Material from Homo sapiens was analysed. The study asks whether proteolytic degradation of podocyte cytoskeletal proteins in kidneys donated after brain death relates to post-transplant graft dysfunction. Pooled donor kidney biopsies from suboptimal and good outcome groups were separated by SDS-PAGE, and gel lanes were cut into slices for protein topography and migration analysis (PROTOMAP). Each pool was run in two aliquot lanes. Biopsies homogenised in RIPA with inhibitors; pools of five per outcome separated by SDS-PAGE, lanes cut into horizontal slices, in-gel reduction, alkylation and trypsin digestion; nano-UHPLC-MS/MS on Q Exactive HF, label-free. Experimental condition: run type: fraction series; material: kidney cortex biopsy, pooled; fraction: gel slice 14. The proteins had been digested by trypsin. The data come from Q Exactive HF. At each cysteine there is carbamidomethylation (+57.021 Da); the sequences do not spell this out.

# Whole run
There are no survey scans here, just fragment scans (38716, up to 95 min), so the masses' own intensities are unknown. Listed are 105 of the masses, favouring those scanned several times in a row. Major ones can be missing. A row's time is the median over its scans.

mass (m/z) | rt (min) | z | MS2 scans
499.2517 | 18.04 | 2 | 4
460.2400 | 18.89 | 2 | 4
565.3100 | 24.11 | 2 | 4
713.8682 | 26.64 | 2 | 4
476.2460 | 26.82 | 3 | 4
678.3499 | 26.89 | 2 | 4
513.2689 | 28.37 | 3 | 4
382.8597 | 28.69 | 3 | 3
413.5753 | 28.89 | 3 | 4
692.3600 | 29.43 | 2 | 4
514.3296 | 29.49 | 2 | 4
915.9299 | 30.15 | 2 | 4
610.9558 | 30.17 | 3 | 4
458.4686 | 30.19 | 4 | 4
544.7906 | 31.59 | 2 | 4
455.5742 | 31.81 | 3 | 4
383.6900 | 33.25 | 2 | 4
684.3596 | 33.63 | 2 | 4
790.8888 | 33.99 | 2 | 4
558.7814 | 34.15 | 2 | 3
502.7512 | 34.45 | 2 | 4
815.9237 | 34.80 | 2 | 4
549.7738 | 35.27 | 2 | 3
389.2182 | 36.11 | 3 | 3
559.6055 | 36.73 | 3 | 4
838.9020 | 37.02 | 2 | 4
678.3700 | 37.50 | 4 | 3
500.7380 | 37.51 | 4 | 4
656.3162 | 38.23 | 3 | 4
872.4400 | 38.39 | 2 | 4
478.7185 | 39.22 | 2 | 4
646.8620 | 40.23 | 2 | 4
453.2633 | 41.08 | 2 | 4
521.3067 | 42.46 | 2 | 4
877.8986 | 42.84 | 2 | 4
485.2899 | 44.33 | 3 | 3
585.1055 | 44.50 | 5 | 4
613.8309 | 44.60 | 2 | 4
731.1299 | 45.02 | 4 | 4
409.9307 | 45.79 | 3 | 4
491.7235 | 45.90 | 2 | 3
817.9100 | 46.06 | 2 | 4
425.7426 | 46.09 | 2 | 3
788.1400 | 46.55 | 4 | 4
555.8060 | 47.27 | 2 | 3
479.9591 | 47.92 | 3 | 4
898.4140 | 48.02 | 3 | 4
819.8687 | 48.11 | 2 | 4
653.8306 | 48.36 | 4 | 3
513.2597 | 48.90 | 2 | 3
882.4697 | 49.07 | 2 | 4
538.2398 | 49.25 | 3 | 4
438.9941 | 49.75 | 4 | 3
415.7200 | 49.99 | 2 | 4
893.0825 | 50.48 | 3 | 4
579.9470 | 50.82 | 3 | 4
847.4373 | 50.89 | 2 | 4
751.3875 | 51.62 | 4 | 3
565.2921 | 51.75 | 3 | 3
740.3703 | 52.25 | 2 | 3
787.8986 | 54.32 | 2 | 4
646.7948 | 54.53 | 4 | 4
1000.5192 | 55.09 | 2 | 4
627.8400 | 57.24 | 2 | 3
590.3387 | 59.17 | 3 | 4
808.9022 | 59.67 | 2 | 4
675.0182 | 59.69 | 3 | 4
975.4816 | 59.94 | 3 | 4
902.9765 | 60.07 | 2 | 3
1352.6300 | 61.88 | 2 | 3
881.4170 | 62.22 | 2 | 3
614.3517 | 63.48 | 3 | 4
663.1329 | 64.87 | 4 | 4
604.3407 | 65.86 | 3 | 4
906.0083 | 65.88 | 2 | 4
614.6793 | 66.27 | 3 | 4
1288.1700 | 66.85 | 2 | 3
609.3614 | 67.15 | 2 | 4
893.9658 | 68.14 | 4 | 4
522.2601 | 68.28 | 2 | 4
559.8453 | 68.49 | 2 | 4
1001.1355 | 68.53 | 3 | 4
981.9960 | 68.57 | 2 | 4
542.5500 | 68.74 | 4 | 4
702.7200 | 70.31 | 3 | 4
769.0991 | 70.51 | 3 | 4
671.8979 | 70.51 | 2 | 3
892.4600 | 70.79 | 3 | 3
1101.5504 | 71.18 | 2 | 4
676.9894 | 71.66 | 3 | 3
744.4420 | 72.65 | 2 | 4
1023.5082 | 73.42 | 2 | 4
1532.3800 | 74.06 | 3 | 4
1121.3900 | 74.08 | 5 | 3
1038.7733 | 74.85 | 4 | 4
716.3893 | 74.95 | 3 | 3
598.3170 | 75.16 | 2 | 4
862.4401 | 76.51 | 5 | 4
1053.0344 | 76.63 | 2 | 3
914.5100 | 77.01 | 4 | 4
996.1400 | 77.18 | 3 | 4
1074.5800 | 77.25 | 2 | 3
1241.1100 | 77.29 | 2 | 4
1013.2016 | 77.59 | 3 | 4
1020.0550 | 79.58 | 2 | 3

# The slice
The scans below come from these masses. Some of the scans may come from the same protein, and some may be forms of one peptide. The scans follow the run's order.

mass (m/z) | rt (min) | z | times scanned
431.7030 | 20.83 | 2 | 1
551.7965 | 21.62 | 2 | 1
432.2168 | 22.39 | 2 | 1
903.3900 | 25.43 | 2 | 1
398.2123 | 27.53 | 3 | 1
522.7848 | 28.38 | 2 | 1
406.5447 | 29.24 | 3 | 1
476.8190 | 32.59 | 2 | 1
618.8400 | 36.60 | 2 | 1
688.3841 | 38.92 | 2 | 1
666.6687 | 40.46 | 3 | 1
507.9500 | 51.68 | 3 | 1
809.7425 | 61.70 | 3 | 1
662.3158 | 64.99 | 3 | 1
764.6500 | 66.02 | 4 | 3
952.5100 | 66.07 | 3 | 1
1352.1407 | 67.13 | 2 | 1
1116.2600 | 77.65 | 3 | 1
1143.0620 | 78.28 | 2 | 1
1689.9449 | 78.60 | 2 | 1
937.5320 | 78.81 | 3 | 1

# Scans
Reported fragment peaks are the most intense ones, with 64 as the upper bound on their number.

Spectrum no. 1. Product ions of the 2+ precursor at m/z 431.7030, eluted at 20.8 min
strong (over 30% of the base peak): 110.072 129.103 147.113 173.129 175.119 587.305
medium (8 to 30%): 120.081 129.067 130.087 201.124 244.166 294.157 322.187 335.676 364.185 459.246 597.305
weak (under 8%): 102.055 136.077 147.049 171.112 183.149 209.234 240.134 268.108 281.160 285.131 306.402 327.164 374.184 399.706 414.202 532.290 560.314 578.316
Peak annotations:
175.119,y1 +R
322.187,y2 +F
459.246,y3 +H
587.305,y5 +GA
294.157,y5++
129.067,b2 +AG
399.706,prec-CH4SO++
110.072,imm. H
120.081,imm. F
Candidate peptides: {"AGM(ox)GAHFR": "98%"}

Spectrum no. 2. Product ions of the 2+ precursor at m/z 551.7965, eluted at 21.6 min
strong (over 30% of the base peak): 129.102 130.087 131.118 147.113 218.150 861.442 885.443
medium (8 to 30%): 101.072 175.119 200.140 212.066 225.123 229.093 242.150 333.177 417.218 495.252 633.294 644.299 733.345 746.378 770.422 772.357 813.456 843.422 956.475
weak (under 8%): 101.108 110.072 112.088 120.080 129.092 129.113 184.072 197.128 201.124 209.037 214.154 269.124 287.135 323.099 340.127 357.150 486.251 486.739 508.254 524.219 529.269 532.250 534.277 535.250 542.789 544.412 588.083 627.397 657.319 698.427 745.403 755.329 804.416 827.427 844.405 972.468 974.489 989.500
Peak annotations:
147.113,y1 +K
218.150,y2 +A
333.177,y3 +D
804.416,y7
861.442,y8 +G
989.500,y9 +Q
495.252,y9++
242.150,b2 +LQ
770.422,b7
885.443,b8 +D
956.475,b9 +A
129.102,y1-H2O
130.087,y1-NH3
200.140,y2-H2O
201.124,y2-NH3
529.269,y5-H2O
843.422,y8-H2O
844.405,y8-NH3
972.468,y9-NH3
486.251,y9-H2O++
486.739,y9-NH3++
225.123,b2-NH3
214.154,a2
542.789,prec-H2O++
269.124,int(QGT-H2O)
287.135,int(QGT)
101.072,imm. Q
101.108,imm. K
112.088,imm. R-NH3
129.113,imm. R
Candidate peptides: {"LQGTRVDDAK": "99%"}

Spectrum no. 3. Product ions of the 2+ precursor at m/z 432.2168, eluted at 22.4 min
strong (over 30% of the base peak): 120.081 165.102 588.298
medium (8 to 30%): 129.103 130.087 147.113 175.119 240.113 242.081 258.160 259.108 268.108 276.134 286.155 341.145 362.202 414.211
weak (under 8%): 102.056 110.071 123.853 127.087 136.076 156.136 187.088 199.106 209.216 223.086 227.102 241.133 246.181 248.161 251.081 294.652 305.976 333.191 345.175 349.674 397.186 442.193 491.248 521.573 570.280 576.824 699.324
Peak annotations:
147.113,y1 +K
248.161,y2 +T
362.202,y3 +N
491.248,y4 +E
588.298,y5 +P
294.652,y5++
276.134,b2 +FQ
129.103,y1-H2O
130.087,y1-NH3
345.175,y3-NH3
570.280,y5-H2O
699.324,y6-NH3
349.674,y6-H2O++
259.108,b2-NH3
199.106,int(PE-CO)
227.102,int(PE)
341.145,int(PEN)
442.193,int(PENT)
102.056,imm. E
120.081,imm. F
Candidate peptides: {"FQPENTK": "99%"}

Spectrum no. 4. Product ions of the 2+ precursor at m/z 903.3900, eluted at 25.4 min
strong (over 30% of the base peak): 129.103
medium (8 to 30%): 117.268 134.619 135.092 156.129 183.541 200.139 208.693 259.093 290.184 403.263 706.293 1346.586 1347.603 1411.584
Peak annotations:
200.139,b2 +KA
Candidate peptides: {"KADEQMESMTYSTER": "60%"}

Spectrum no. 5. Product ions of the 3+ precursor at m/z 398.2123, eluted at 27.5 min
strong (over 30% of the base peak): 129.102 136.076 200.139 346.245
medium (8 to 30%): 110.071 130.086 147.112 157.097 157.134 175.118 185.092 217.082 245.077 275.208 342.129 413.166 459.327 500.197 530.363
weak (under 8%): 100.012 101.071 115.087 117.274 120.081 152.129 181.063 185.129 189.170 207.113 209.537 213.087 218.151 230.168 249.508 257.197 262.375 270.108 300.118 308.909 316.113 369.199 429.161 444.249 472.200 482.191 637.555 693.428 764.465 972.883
Peak annotations:
147.112,y1 +K
275.208,y2 +K
346.245,y3 +A
459.327,y4 +I
230.168,y4++
530.363,y5 +A
693.428,y6 +Y
764.465,y7 +A
369.199,y10+++ +PDE
185.092,b2 +SP
300.118,b3 +D
429.161,b4 +E
500.197,b5 +A
129.102,y1-H2O
130.086,y1-NH3
257.197,y2-H2O
482.191,b5-H2O
157.097,a2
472.200,a5
157.134,int(AI-CO)
185.129,int(AI)
200.139,int(AK)
213.087,int(PD)
217.082,int(DE-CO)
245.077,int(DE)
316.113,int(DEA)
342.129,int(PDE)
413.166,int(PDEA)
136.076,imm. Y
Candidate peptides: {"SPDEAYAIAKK": "99%"}

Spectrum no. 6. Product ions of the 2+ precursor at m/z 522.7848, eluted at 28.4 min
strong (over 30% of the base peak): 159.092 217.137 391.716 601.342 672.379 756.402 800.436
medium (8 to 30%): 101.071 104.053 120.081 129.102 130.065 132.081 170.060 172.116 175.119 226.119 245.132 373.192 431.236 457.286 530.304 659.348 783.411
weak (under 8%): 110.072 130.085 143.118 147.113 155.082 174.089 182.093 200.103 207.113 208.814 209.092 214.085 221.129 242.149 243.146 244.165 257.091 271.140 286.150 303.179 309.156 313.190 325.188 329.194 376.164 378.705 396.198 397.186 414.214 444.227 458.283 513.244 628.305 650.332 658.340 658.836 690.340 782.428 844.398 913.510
Peak annotations:
175.119,y1 +R
303.179,y2 +Q
431.236,y3 +Q
530.304,y4 +V
601.342,y5 +A
672.379,y6 +A
800.436,y7 +Q
245.132,b2 +MI
373.192,b3 +Q
444.227,b4 +A
286.150,y2-NH3
414.214,y3-NH3
783.411,y7-NH3
217.137,a2
200.103,int(QA)
242.149,int(IQ)
271.140,int(QAA)
101.071,imm. Q
104.053,imm. M
Candidate peptides: {"MIQAAVQQR": "99%"}

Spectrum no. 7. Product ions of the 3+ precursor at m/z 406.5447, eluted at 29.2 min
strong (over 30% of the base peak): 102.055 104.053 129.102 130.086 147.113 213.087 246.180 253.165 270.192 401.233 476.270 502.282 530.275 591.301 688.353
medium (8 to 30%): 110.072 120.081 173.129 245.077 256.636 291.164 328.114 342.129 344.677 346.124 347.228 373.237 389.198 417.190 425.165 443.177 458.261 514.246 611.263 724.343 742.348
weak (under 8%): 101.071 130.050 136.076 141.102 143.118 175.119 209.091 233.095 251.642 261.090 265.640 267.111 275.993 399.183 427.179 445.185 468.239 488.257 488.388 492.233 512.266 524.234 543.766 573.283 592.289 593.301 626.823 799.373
Peak annotations:
147.113,y1 +K
246.180,y2 +V
347.228,y3 +T
476.270,y4 +E
591.301,y5 +D
688.353,y6 +P
344.677,y6++
270.192,b2 +IR
401.233,b3 +M
530.275,b4 +E
265.640,b4++
742.348,b6 +PD
129.102,y1-H2O
130.086,y1-NH3
458.261,y4-H2O
573.283,y5-H2O
799.373,y7-H2O
543.766,y9-H2O++
253.165,b2-NH3
512.266,b4-H2O
256.636,b4-H2O++
724.343,b6-H2O
373.237,a3
502.282,a4
213.087,int(PD)
233.095,int(ME-CO)
245.077,int(DE)
261.090,int(ME)
328.114,int(DET-H2O)
342.129,int(EPD)
346.124,int(DET)
399.183,int(RME-H2O)
417.190,int(RME)
443.177,int(PDET)
514.246,int(RMEP)
102.055,imm. E
104.053,imm. M
Candidate peptides: {"IRMEPDETVK": "99%"}

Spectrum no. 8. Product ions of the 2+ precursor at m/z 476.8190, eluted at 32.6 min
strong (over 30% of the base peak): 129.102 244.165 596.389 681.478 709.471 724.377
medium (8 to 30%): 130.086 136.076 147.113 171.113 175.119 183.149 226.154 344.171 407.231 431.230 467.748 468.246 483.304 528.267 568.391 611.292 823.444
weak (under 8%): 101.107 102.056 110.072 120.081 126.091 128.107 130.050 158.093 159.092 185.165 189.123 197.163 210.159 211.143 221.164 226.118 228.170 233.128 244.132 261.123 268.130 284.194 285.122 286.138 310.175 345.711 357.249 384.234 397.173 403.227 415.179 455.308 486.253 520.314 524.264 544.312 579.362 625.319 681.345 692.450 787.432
Peak annotations:
147.113,y1 +K
244.165,y2 +P
357.249,y3 +L
384.234,b3 +RVQ
483.304,b4 +V
596.389,b5 +I
709.471,b6 +L
129.102,y1-H2O
130.086,y1-NH3
226.154,y2-H2O
579.362,b5-NH3
692.450,b6-NH3
455.308,a4
568.391,a5
681.478,a6
101.107,imm. K
Candidate peptides: {"RVQVILPK": "99%"}
Probable co-eluting peptide: KVISYWR (2+), giving y1 175.119, b2 228.170, y3 524.264, y4 611.292, y5 724.377, y6 823.444

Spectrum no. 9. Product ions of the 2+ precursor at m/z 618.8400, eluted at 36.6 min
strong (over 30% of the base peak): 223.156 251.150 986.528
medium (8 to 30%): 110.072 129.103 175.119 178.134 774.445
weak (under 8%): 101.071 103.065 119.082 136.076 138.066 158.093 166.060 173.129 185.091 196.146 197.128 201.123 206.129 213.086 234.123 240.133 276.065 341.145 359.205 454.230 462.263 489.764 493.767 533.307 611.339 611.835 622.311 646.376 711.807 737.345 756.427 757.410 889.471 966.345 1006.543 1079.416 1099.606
Peak annotations:
175.119,y1 +R
462.263,y4 +SVT
533.307,y5 +A
774.445,y7 +QL
889.471,y8 +D
986.528,y9 +P
493.767,y9++
1099.606,y10 +L
251.150,b2 +HL
158.093,y1-NH3
756.427,y7-H2O
223.156,a2
173.129,int(VT-CO)
185.091,int(PD-CO)
201.123,int(VT)
213.086,int(PD)
341.145,int(PDQ)
454.230,int(LPDQ)
101.071,imm. Q
110.072,imm. H
Candidate peptides: {"HLPDQLASVTR": "99%"}

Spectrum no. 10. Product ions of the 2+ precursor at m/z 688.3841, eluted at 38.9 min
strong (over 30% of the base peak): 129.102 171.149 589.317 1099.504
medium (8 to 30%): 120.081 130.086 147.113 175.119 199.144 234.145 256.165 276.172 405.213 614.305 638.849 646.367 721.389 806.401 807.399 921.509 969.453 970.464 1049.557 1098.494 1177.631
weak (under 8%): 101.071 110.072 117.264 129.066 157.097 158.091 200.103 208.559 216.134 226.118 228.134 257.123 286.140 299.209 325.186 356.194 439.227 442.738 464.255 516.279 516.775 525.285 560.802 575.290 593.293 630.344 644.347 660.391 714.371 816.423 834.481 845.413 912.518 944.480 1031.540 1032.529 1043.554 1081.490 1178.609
Peak annotations:
147.113,y1 +K
234.145,y2 +S
464.255,y4 +MV
593.293,y5 +E
721.389,y6 +K
834.481,y7 +L
921.509,y8 +S
1049.557,y9 +Q
525.285,y9++
560.802,y10++ +A
1177.631,y11 +G
589.317,y11++
638.849,y12++ +V
199.144,b2 +VV
256.165,b3 +G
912.518,b9
1043.554,b10 +M
129.102,y1-H2O
130.086,y1-NH3
216.134,y2-H2O
575.290,y5-H2O
1031.540,y9-H2O
1032.529,y9-NH3
516.279,y9-H2O++
516.775,y9-NH3++
630.344,y12-NH3++
171.149,a2
129.066,int(GA)
157.097,int(VG)
200.103,int(AQ)
228.134,int(VGA)
257.123,int(GAQ)
356.194,int(VGAQ)
101.071,imm. Q
Candidate peptides: {"VVGAQSLKEMVSK": "99%"}

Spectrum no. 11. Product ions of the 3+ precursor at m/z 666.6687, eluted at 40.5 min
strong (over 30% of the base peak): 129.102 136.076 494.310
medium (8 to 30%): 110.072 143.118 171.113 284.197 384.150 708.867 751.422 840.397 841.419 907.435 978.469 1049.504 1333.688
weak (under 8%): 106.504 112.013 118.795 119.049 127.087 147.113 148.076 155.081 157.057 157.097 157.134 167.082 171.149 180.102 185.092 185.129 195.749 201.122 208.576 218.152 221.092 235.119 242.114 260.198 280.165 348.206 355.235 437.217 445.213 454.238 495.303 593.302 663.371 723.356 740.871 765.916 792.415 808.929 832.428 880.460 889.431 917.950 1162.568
Peak annotations:
147.113,y1 +K
260.198,y2 +I
494.310,y4 +PH
751.422,y6 +AW
880.460,y7 +E
1333.688,y12
740.871,y13++ +M(ox)
593.302,y16+++ +PSL
917.950,y17++ +G
221.092,b2 +YG
129.102,y1-H2O
663.371,y5-NH3
708.867,y13-CH4SO++
832.428,y15-NH3++
242.114,int(GPS)
445.213,int(PSLM(ox))
454.238,int(PGGNK)
110.072,imm. H
136.076,imm. Y
Candidate peptides: {"YGPSLM(ox)PGGNKEAWPHIK": "99%"}
Probable co-eluting peptide: GILAADESTGSIAK (2+), giving b2 171.113, b3 284.197, b4 355.235, y9 907.435, y10 978.469, y11 1049.504

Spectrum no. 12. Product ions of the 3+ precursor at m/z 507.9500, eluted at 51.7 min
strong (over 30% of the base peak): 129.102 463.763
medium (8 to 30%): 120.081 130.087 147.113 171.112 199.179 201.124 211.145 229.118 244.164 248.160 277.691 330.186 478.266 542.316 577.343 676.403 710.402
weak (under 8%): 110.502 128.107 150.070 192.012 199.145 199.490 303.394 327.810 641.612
Peak annotations:
147.113,y1 +K
248.160,y2 +T
478.266,y4 +MV
577.343,y5 +V
676.403,y6 +V
229.118,b2 +ID
129.102,y1-H2O
130.087,y1-NH3
201.124,a2
330.186,int(VVM)
120.081,imm. F
Candidate peptides: {"IDEKNFVVVMVTK": "99%"}

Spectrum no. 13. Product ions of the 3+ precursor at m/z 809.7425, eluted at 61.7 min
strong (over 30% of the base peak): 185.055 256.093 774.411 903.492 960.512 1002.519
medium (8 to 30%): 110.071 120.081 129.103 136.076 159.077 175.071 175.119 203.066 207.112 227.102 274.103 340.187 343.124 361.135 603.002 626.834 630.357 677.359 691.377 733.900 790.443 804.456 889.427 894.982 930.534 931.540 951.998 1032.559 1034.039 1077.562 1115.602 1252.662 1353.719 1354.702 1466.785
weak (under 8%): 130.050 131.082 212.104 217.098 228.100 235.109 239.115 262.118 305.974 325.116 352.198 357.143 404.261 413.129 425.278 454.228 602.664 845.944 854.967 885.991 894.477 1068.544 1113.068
Peak annotations:
175.119,y1 +R
404.261,y3 +KT
630.357,y5 +PE
774.411,y7 +GS
889.427,y8 +D
1002.519,y9 +L
1115.602,y10 +I
1252.662,y11 +H
626.834,y11++
1353.719,y12 +T
677.359,y12++
1466.785,y13 +L
733.900,y13++
790.443,y14++ +L
854.967,y15++ +E
903.492,y16++ +P
960.512,y17++ +N
1034.039,y18++ +F
1077.562,y19++ +S
203.066,b2 +DS
274.103,b3 +A
361.135,b4 +S
894.477,y16-H2O++
894.982,y16-NH3++
951.998,y17-NH3++
185.055,b2-H2O
256.093,b3-H2O
343.124,b4-H2O
175.071,a2
131.082,int(SA-CO)
159.077,int(SA)
207.112,int(SF-CO)
212.104,int(NP)
217.098,int(SF-H2O)
227.102,int(PE)
235.109,int(SF)
239.115,int(TH)
262.118,int(FN)
340.187,int(PEL)
352.198,int(LTH)
357.143,int(DGSP)
454.228,int(NPEL)
691.377,int(PELLTH)
110.071,imm. H
120.081,imm. F
Candidate peptides: {"DSASFNPELLTHILDGSPEKTR": "99%"}

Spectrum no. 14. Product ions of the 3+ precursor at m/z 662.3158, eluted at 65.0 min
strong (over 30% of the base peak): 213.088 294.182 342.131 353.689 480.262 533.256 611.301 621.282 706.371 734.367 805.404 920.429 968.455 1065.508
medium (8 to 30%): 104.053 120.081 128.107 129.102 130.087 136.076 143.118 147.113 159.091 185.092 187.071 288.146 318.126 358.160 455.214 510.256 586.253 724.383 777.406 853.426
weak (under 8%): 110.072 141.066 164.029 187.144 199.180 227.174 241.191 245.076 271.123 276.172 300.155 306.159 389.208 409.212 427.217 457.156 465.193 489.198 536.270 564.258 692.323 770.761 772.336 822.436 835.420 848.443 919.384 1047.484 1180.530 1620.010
Peak annotations:
147.113,y1 +K
294.182,y2 +F
480.262,y3 +W
611.301,y4 +M
306.159,y4++
724.383,y5 +I
853.426,y6 +E
427.217,y6++
968.455,y7 +D
1065.508,y8 +P
533.256,y8++
1180.530,y9 +D
288.146,b2 +MR
564.258,b4 +EF
621.282,b5 +G
734.367,b6 +I
805.404,b7 +A
920.429,b8 +D
129.102,y1-H2O
130.087,y1-NH3
276.172,y2-H2O
835.420,y6-H2O
1047.484,y8-H2O
271.123,b2-NH3
706.371,a6
777.406,a7
185.092,int(DP-CO)
187.071,int(AD)
213.088,int(DP)
245.076,int(DE)
300.155,int(IAD)
318.126,int(MW)
342.131,int(PDE)
358.160,int(DEI)
455.214,int(PDEI)
457.156,int(DPDE)
465.193,int(MWF)
489.198,int(DEIM)
586.253,int(PDEIM)
772.336,int(PDEIMW)
104.053,imm. M
120.081,imm. F
159.091,imm. W
Candidate peptides: {"MREFGIADPDEIMWFK": "99%"}

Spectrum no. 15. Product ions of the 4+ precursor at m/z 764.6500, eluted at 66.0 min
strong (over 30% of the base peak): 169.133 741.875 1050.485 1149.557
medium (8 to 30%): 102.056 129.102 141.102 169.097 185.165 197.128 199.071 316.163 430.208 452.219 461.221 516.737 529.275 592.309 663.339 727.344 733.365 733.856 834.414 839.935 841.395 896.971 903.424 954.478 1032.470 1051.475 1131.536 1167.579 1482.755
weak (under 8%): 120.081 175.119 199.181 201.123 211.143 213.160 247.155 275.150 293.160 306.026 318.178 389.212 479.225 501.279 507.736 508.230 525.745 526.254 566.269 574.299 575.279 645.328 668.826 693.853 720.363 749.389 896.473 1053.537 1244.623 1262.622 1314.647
Peak annotations: no ion series assigned
Candidate peptides: unassigned

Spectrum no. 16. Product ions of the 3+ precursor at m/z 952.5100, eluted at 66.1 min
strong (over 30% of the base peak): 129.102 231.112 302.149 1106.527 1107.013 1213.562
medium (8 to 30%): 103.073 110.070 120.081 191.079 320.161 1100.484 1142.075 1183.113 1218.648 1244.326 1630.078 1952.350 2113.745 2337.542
Peak annotations:
1100.484,y10
1213.562,y11 +L
1183.113,y21++
1218.648,y22++ +A
320.161,b3 +FTA
129.102,y1-H2O
231.112,b2-H2O
302.149,b3-H2O
120.081,imm. F
Candidate peptides: {"FTAVAQTDLKEPLKVLGITDMFDSSK via the M+1 peak": "60%"}

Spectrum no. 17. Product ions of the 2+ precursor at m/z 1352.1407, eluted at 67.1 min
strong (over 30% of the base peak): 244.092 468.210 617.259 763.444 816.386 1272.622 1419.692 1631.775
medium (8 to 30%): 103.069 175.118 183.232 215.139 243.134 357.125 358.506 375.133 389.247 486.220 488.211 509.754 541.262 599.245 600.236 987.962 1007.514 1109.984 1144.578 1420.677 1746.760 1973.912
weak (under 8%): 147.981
Peak annotations:
175.118,y1 +R
389.247,y3 +LT
763.444,y6 +LNF
1007.514,y8 +ED
1144.578,y9 +H
1272.622,y10 +Q
1419.692,y11 +F
1631.775,y13 +PD
816.386,y13++
1973.912,y16 +LND
243.134,b2 +EI
486.220,b4 +EN
617.259,b5 +M
468.210,b4-H2O
599.245,b5-H2O
600.236,b5-NH3
215.139,a2
244.092,int(EN)
357.125,int(ENM-H2O)
375.133,int(ENM)
488.211,int(PDFQ)
Candidate peptides: {"EIENMILNDPDFQHEDLNFLTR": "99%"}

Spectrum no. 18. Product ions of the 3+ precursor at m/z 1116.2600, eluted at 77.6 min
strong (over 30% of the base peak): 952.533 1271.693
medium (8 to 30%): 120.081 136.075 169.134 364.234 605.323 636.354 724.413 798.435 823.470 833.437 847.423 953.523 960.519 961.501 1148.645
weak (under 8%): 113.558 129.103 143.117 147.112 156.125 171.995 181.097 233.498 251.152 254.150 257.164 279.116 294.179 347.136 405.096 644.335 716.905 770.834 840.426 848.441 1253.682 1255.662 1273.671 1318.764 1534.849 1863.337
Peak annotations:
147.112,y1 +K
605.323,y6
847.423,y8 +NQ
960.519,y9 +L
1271.693,y12 +PTL
636.354,y12++
251.152,b2 +LH
364.234,b3 +L
724.413,b6 +VNF
823.470,b7 +V
952.533,b8 +E
1148.645,b10 +PV
1318.764,b12 +GL
716.905,b13++ +N
798.435,b14++ +Y
129.103,y1-H2O
1253.682,y12-H2O
833.437,b15-NH3++
254.150,int(PVG)
279.116,int(MF)
120.081,imm. F
136.075,imm. Y
Candidate peptides: {"LHLVNFVEPVGLNYSMFIPTLLNQGTTAQK via the M+2 peak": "90%"}

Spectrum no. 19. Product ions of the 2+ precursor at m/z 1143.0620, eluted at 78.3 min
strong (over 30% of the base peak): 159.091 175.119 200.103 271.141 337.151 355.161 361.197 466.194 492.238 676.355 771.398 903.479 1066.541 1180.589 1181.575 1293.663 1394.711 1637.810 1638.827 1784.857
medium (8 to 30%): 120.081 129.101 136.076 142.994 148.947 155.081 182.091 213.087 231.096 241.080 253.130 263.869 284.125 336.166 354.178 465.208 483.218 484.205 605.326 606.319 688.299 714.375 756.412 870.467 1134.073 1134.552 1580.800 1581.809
Peak annotations:
175.119,y1 +R
361.197,y2 +W
492.238,y3 +M
605.326,y4 +L
676.355,y5 +A
903.479,y8 +GGI
1066.541,y9 +Y
1180.589,y10 +N
1293.663,y11 +L
1394.711,y12 +T
1580.800,y13 +W
1637.810,y14 +G
200.103,b2 +QA
271.141,b3 +A
182.091,b2-H2O
253.130,b3-H2O
354.178,b4-H2O
355.161,b4-NH3
483.218,b5-H2O
484.205,b5-NH3
688.299,b7-NH3
1134.073,prec-H2O++
1134.552,prec-NH3++
213.087,int(TE-H2O)
231.096,int(TE)
120.081,imm. F
136.076,imm. Y
159.091,imm. W
1581.809,y13 isotope
Candidate peptides: {"QAATEFGWTLNYGGIALMWR": "99%"}

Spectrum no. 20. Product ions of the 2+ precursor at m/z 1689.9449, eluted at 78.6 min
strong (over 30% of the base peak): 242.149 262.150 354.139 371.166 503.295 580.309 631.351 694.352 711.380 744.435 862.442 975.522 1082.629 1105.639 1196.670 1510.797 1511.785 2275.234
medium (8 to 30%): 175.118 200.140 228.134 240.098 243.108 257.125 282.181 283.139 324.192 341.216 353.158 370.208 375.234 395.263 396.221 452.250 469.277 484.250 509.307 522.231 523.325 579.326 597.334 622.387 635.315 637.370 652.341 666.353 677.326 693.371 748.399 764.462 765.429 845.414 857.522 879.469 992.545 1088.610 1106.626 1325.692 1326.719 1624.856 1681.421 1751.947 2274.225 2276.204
Peak annotations:
175.118,y1 +R
262.150,y2 +S
375.234,y3 +I
503.295,y4 +Q
631.351,y5 +Q
744.435,y6 +L
857.522,y7 +L
1082.629,y9 +PQ
1196.670,y10 +N
1510.797,y13 +GQE
1751.947,y15 +QL
2274.225,y20
228.134,b2 +QV
341.216,b3 +I
469.277,b4 +Q
597.334,b5 +Q
711.380,b6 +N
879.469,b8 +PA
992.545,b9 +L
1105.639,b10 +L
324.192,b3-NH3
452.250,b4-NH3
579.326,b5-H2O
580.309,b5-NH3
693.371,b6-H2O
694.352,b6-NH3
862.442,b8-NH3
975.522,b9-NH3
1088.610,b10-NH3
200.140,a2
1681.421,prec-NH3++
242.149,int(IQ)
243.108,int(QN)
257.125,int(QQ)
282.181,int(PAL)
283.139,int(NPA)
370.208,int(IQQ)
371.166,int(QQN)
395.263,int(PALL)
396.221,int(NPAL)
484.250,int(IQQN)
523.325,int(PALLQ)
2275.234,y20 isotope
Candidate peptides: {"QVIQQNPALLPALLQQLGQENPQLLQQISR": "99%"}

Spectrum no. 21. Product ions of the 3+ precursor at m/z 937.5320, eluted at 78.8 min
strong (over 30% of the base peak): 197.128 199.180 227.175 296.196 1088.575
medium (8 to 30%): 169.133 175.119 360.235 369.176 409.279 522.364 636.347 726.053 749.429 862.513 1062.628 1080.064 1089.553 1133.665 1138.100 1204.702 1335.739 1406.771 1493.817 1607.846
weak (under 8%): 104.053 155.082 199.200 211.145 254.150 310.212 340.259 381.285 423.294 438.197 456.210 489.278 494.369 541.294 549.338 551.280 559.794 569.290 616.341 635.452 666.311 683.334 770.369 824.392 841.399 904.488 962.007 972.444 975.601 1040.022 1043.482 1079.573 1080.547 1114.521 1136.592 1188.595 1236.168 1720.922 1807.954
Peak annotations:
175.119,y1 +R
360.235,y3 +GK
489.278,y4 +E
636.347,y5 +F
749.429,y6 +L
862.513,y7 +L
975.601,y8 +I
1062.628,y9 +S
1133.665,y10 +A
1204.702,y11 +A
1335.739,y12 +M
1406.771,y13 +A
1493.817,y14 +S
1607.846,y15 +N
1720.922,y16 +L
1807.954,y17 +S
904.488,y17++
962.007,y18++ +D
1088.575,y21++ +PGV
1138.100,y22++ +V
1236.168,y24++ +PV
227.175,b2 +LL
340.259,b3 +I
635.452,b6 +PVV
1079.573,y21-H2O++
1080.064,y21-NH3++
199.180,a2
155.082,int(PG)
169.133,int(PV-CO)
197.128,int(PV)
211.145,int(IP)
254.150,int(VPG)
296.196,int(PVV)
310.212,int(IPV)
369.176,int(PGVD)
409.279,int(IPVV)
423.294,int(LIPV)
456.210,int(PGVDS)
549.338,int(PVVPGV)
569.290,int(PGVDSL)
104.053,imm. M
Candidate peptides: {"LLIPVVPGVDSLNSAMAASILLFEGKR": "99%"}

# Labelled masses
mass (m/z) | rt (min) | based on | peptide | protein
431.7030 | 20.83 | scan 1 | AGM(ox)GAHFR | MRM3
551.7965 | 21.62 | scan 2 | LQGTRVDDAK | SUCLA2
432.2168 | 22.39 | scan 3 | FQPENTK | SERPINE2
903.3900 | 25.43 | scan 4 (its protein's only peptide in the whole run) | KADEQMESMTYSTER (uncertain) | ABCB5, if the peptide is right (rests on one peptide)
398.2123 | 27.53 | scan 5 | SPDEAYAIAKK | SUCLA2
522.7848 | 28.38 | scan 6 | MIQAAVQQR | SHPK
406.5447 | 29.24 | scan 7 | IRMEPDETVK | RAD23A
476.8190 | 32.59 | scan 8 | RVQVILPK | SERPINE2
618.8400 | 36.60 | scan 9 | HLPDQLASVTR | SHPK
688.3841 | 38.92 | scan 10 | VVGAQSLKEMVSK | PGD
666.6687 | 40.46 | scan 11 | YGPSLM(ox)PGGNKEAWPHIK | PGD
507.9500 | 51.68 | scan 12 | IDEKNFVVVMVTK | RAD23A (or a close relative)
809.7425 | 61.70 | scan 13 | DSASFNPELLTHILDGSPEKTR | ACOX1
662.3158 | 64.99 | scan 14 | MREFGIADPDEIMWFK | ACOX1
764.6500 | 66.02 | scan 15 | unassigned | -
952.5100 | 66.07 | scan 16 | FTAVAQTDLKEPLKVLGITDMFDSSK via the M+1 peak (uncertain) | SERPINE2, if the peptide is right
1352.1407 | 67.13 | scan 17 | EIENMILNDPDFQHEDLNFLTR | ACOX1
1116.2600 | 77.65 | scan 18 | LHLVNFVEPVGLNYSMFIPTLLNQGTTAQK via the M+2 peak | ACOX1
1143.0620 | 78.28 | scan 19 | QAATEFGWTLNYGGIALMWR | PGD
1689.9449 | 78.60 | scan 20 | QVIQQNPALLPALLQQLGQENPQLLQQISR | RAD23A
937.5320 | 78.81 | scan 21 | LLIPVVPGVDSLNSAMAASILLFEGKR | MRM3

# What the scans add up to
- Scans 1 and 21: 2 peptides of rRNA methyltransferase 3, mitochondrial (MRM3, Q9HC36). These scans cover residues 255-262 and 378-404 of its 420 residues.
- Scans 2 and 5: 2 peptides of Succinate--CoA ligase [ADP-forming] subunit beta, mitochondrial (SUCLA2, Q9P2R7). These scans cover residues 79-89 and 408-417 of its 463 residues.
- Scans 3 and 8: 2 peptides of Glia-derived nexin (SERPINE2, P07093). These scans cover residues 197-203 and 288-295 of its 398 residues. Scan 16 may belong here too.
- Scans 6 and 9: 2 peptides of Sedoheptulokinase (SHPK, Q9UHJ6). These scans cover residues 354-362 and 377-387 of its 478 residues.
- Scans 7, 12 and 20: 3 peptides of UV excision repair protein RAD23 homolog A (RAD23A, P54725). These scans cover residues 17-26, 66-78 and 246-275 of its 363 residues. 1 of the peptides could also come from a close relative.
- Scans 10, 11 and 19: 3 peptides of 6-phosphogluconate dehydrogenase, decarboxylating (PGD, P52209). These scans cover residues 52-64, 137-154 and 344-363 of its 483 residues.
- Scans 13, 14, 17 and 18: 4 peptides of Peroxisomal acyl-coenzyme A oxidase 1 (ACOX1, Q15067). These scans cover residues 10-31, 35-56, 74-89 and 91-120 of its 660 residues.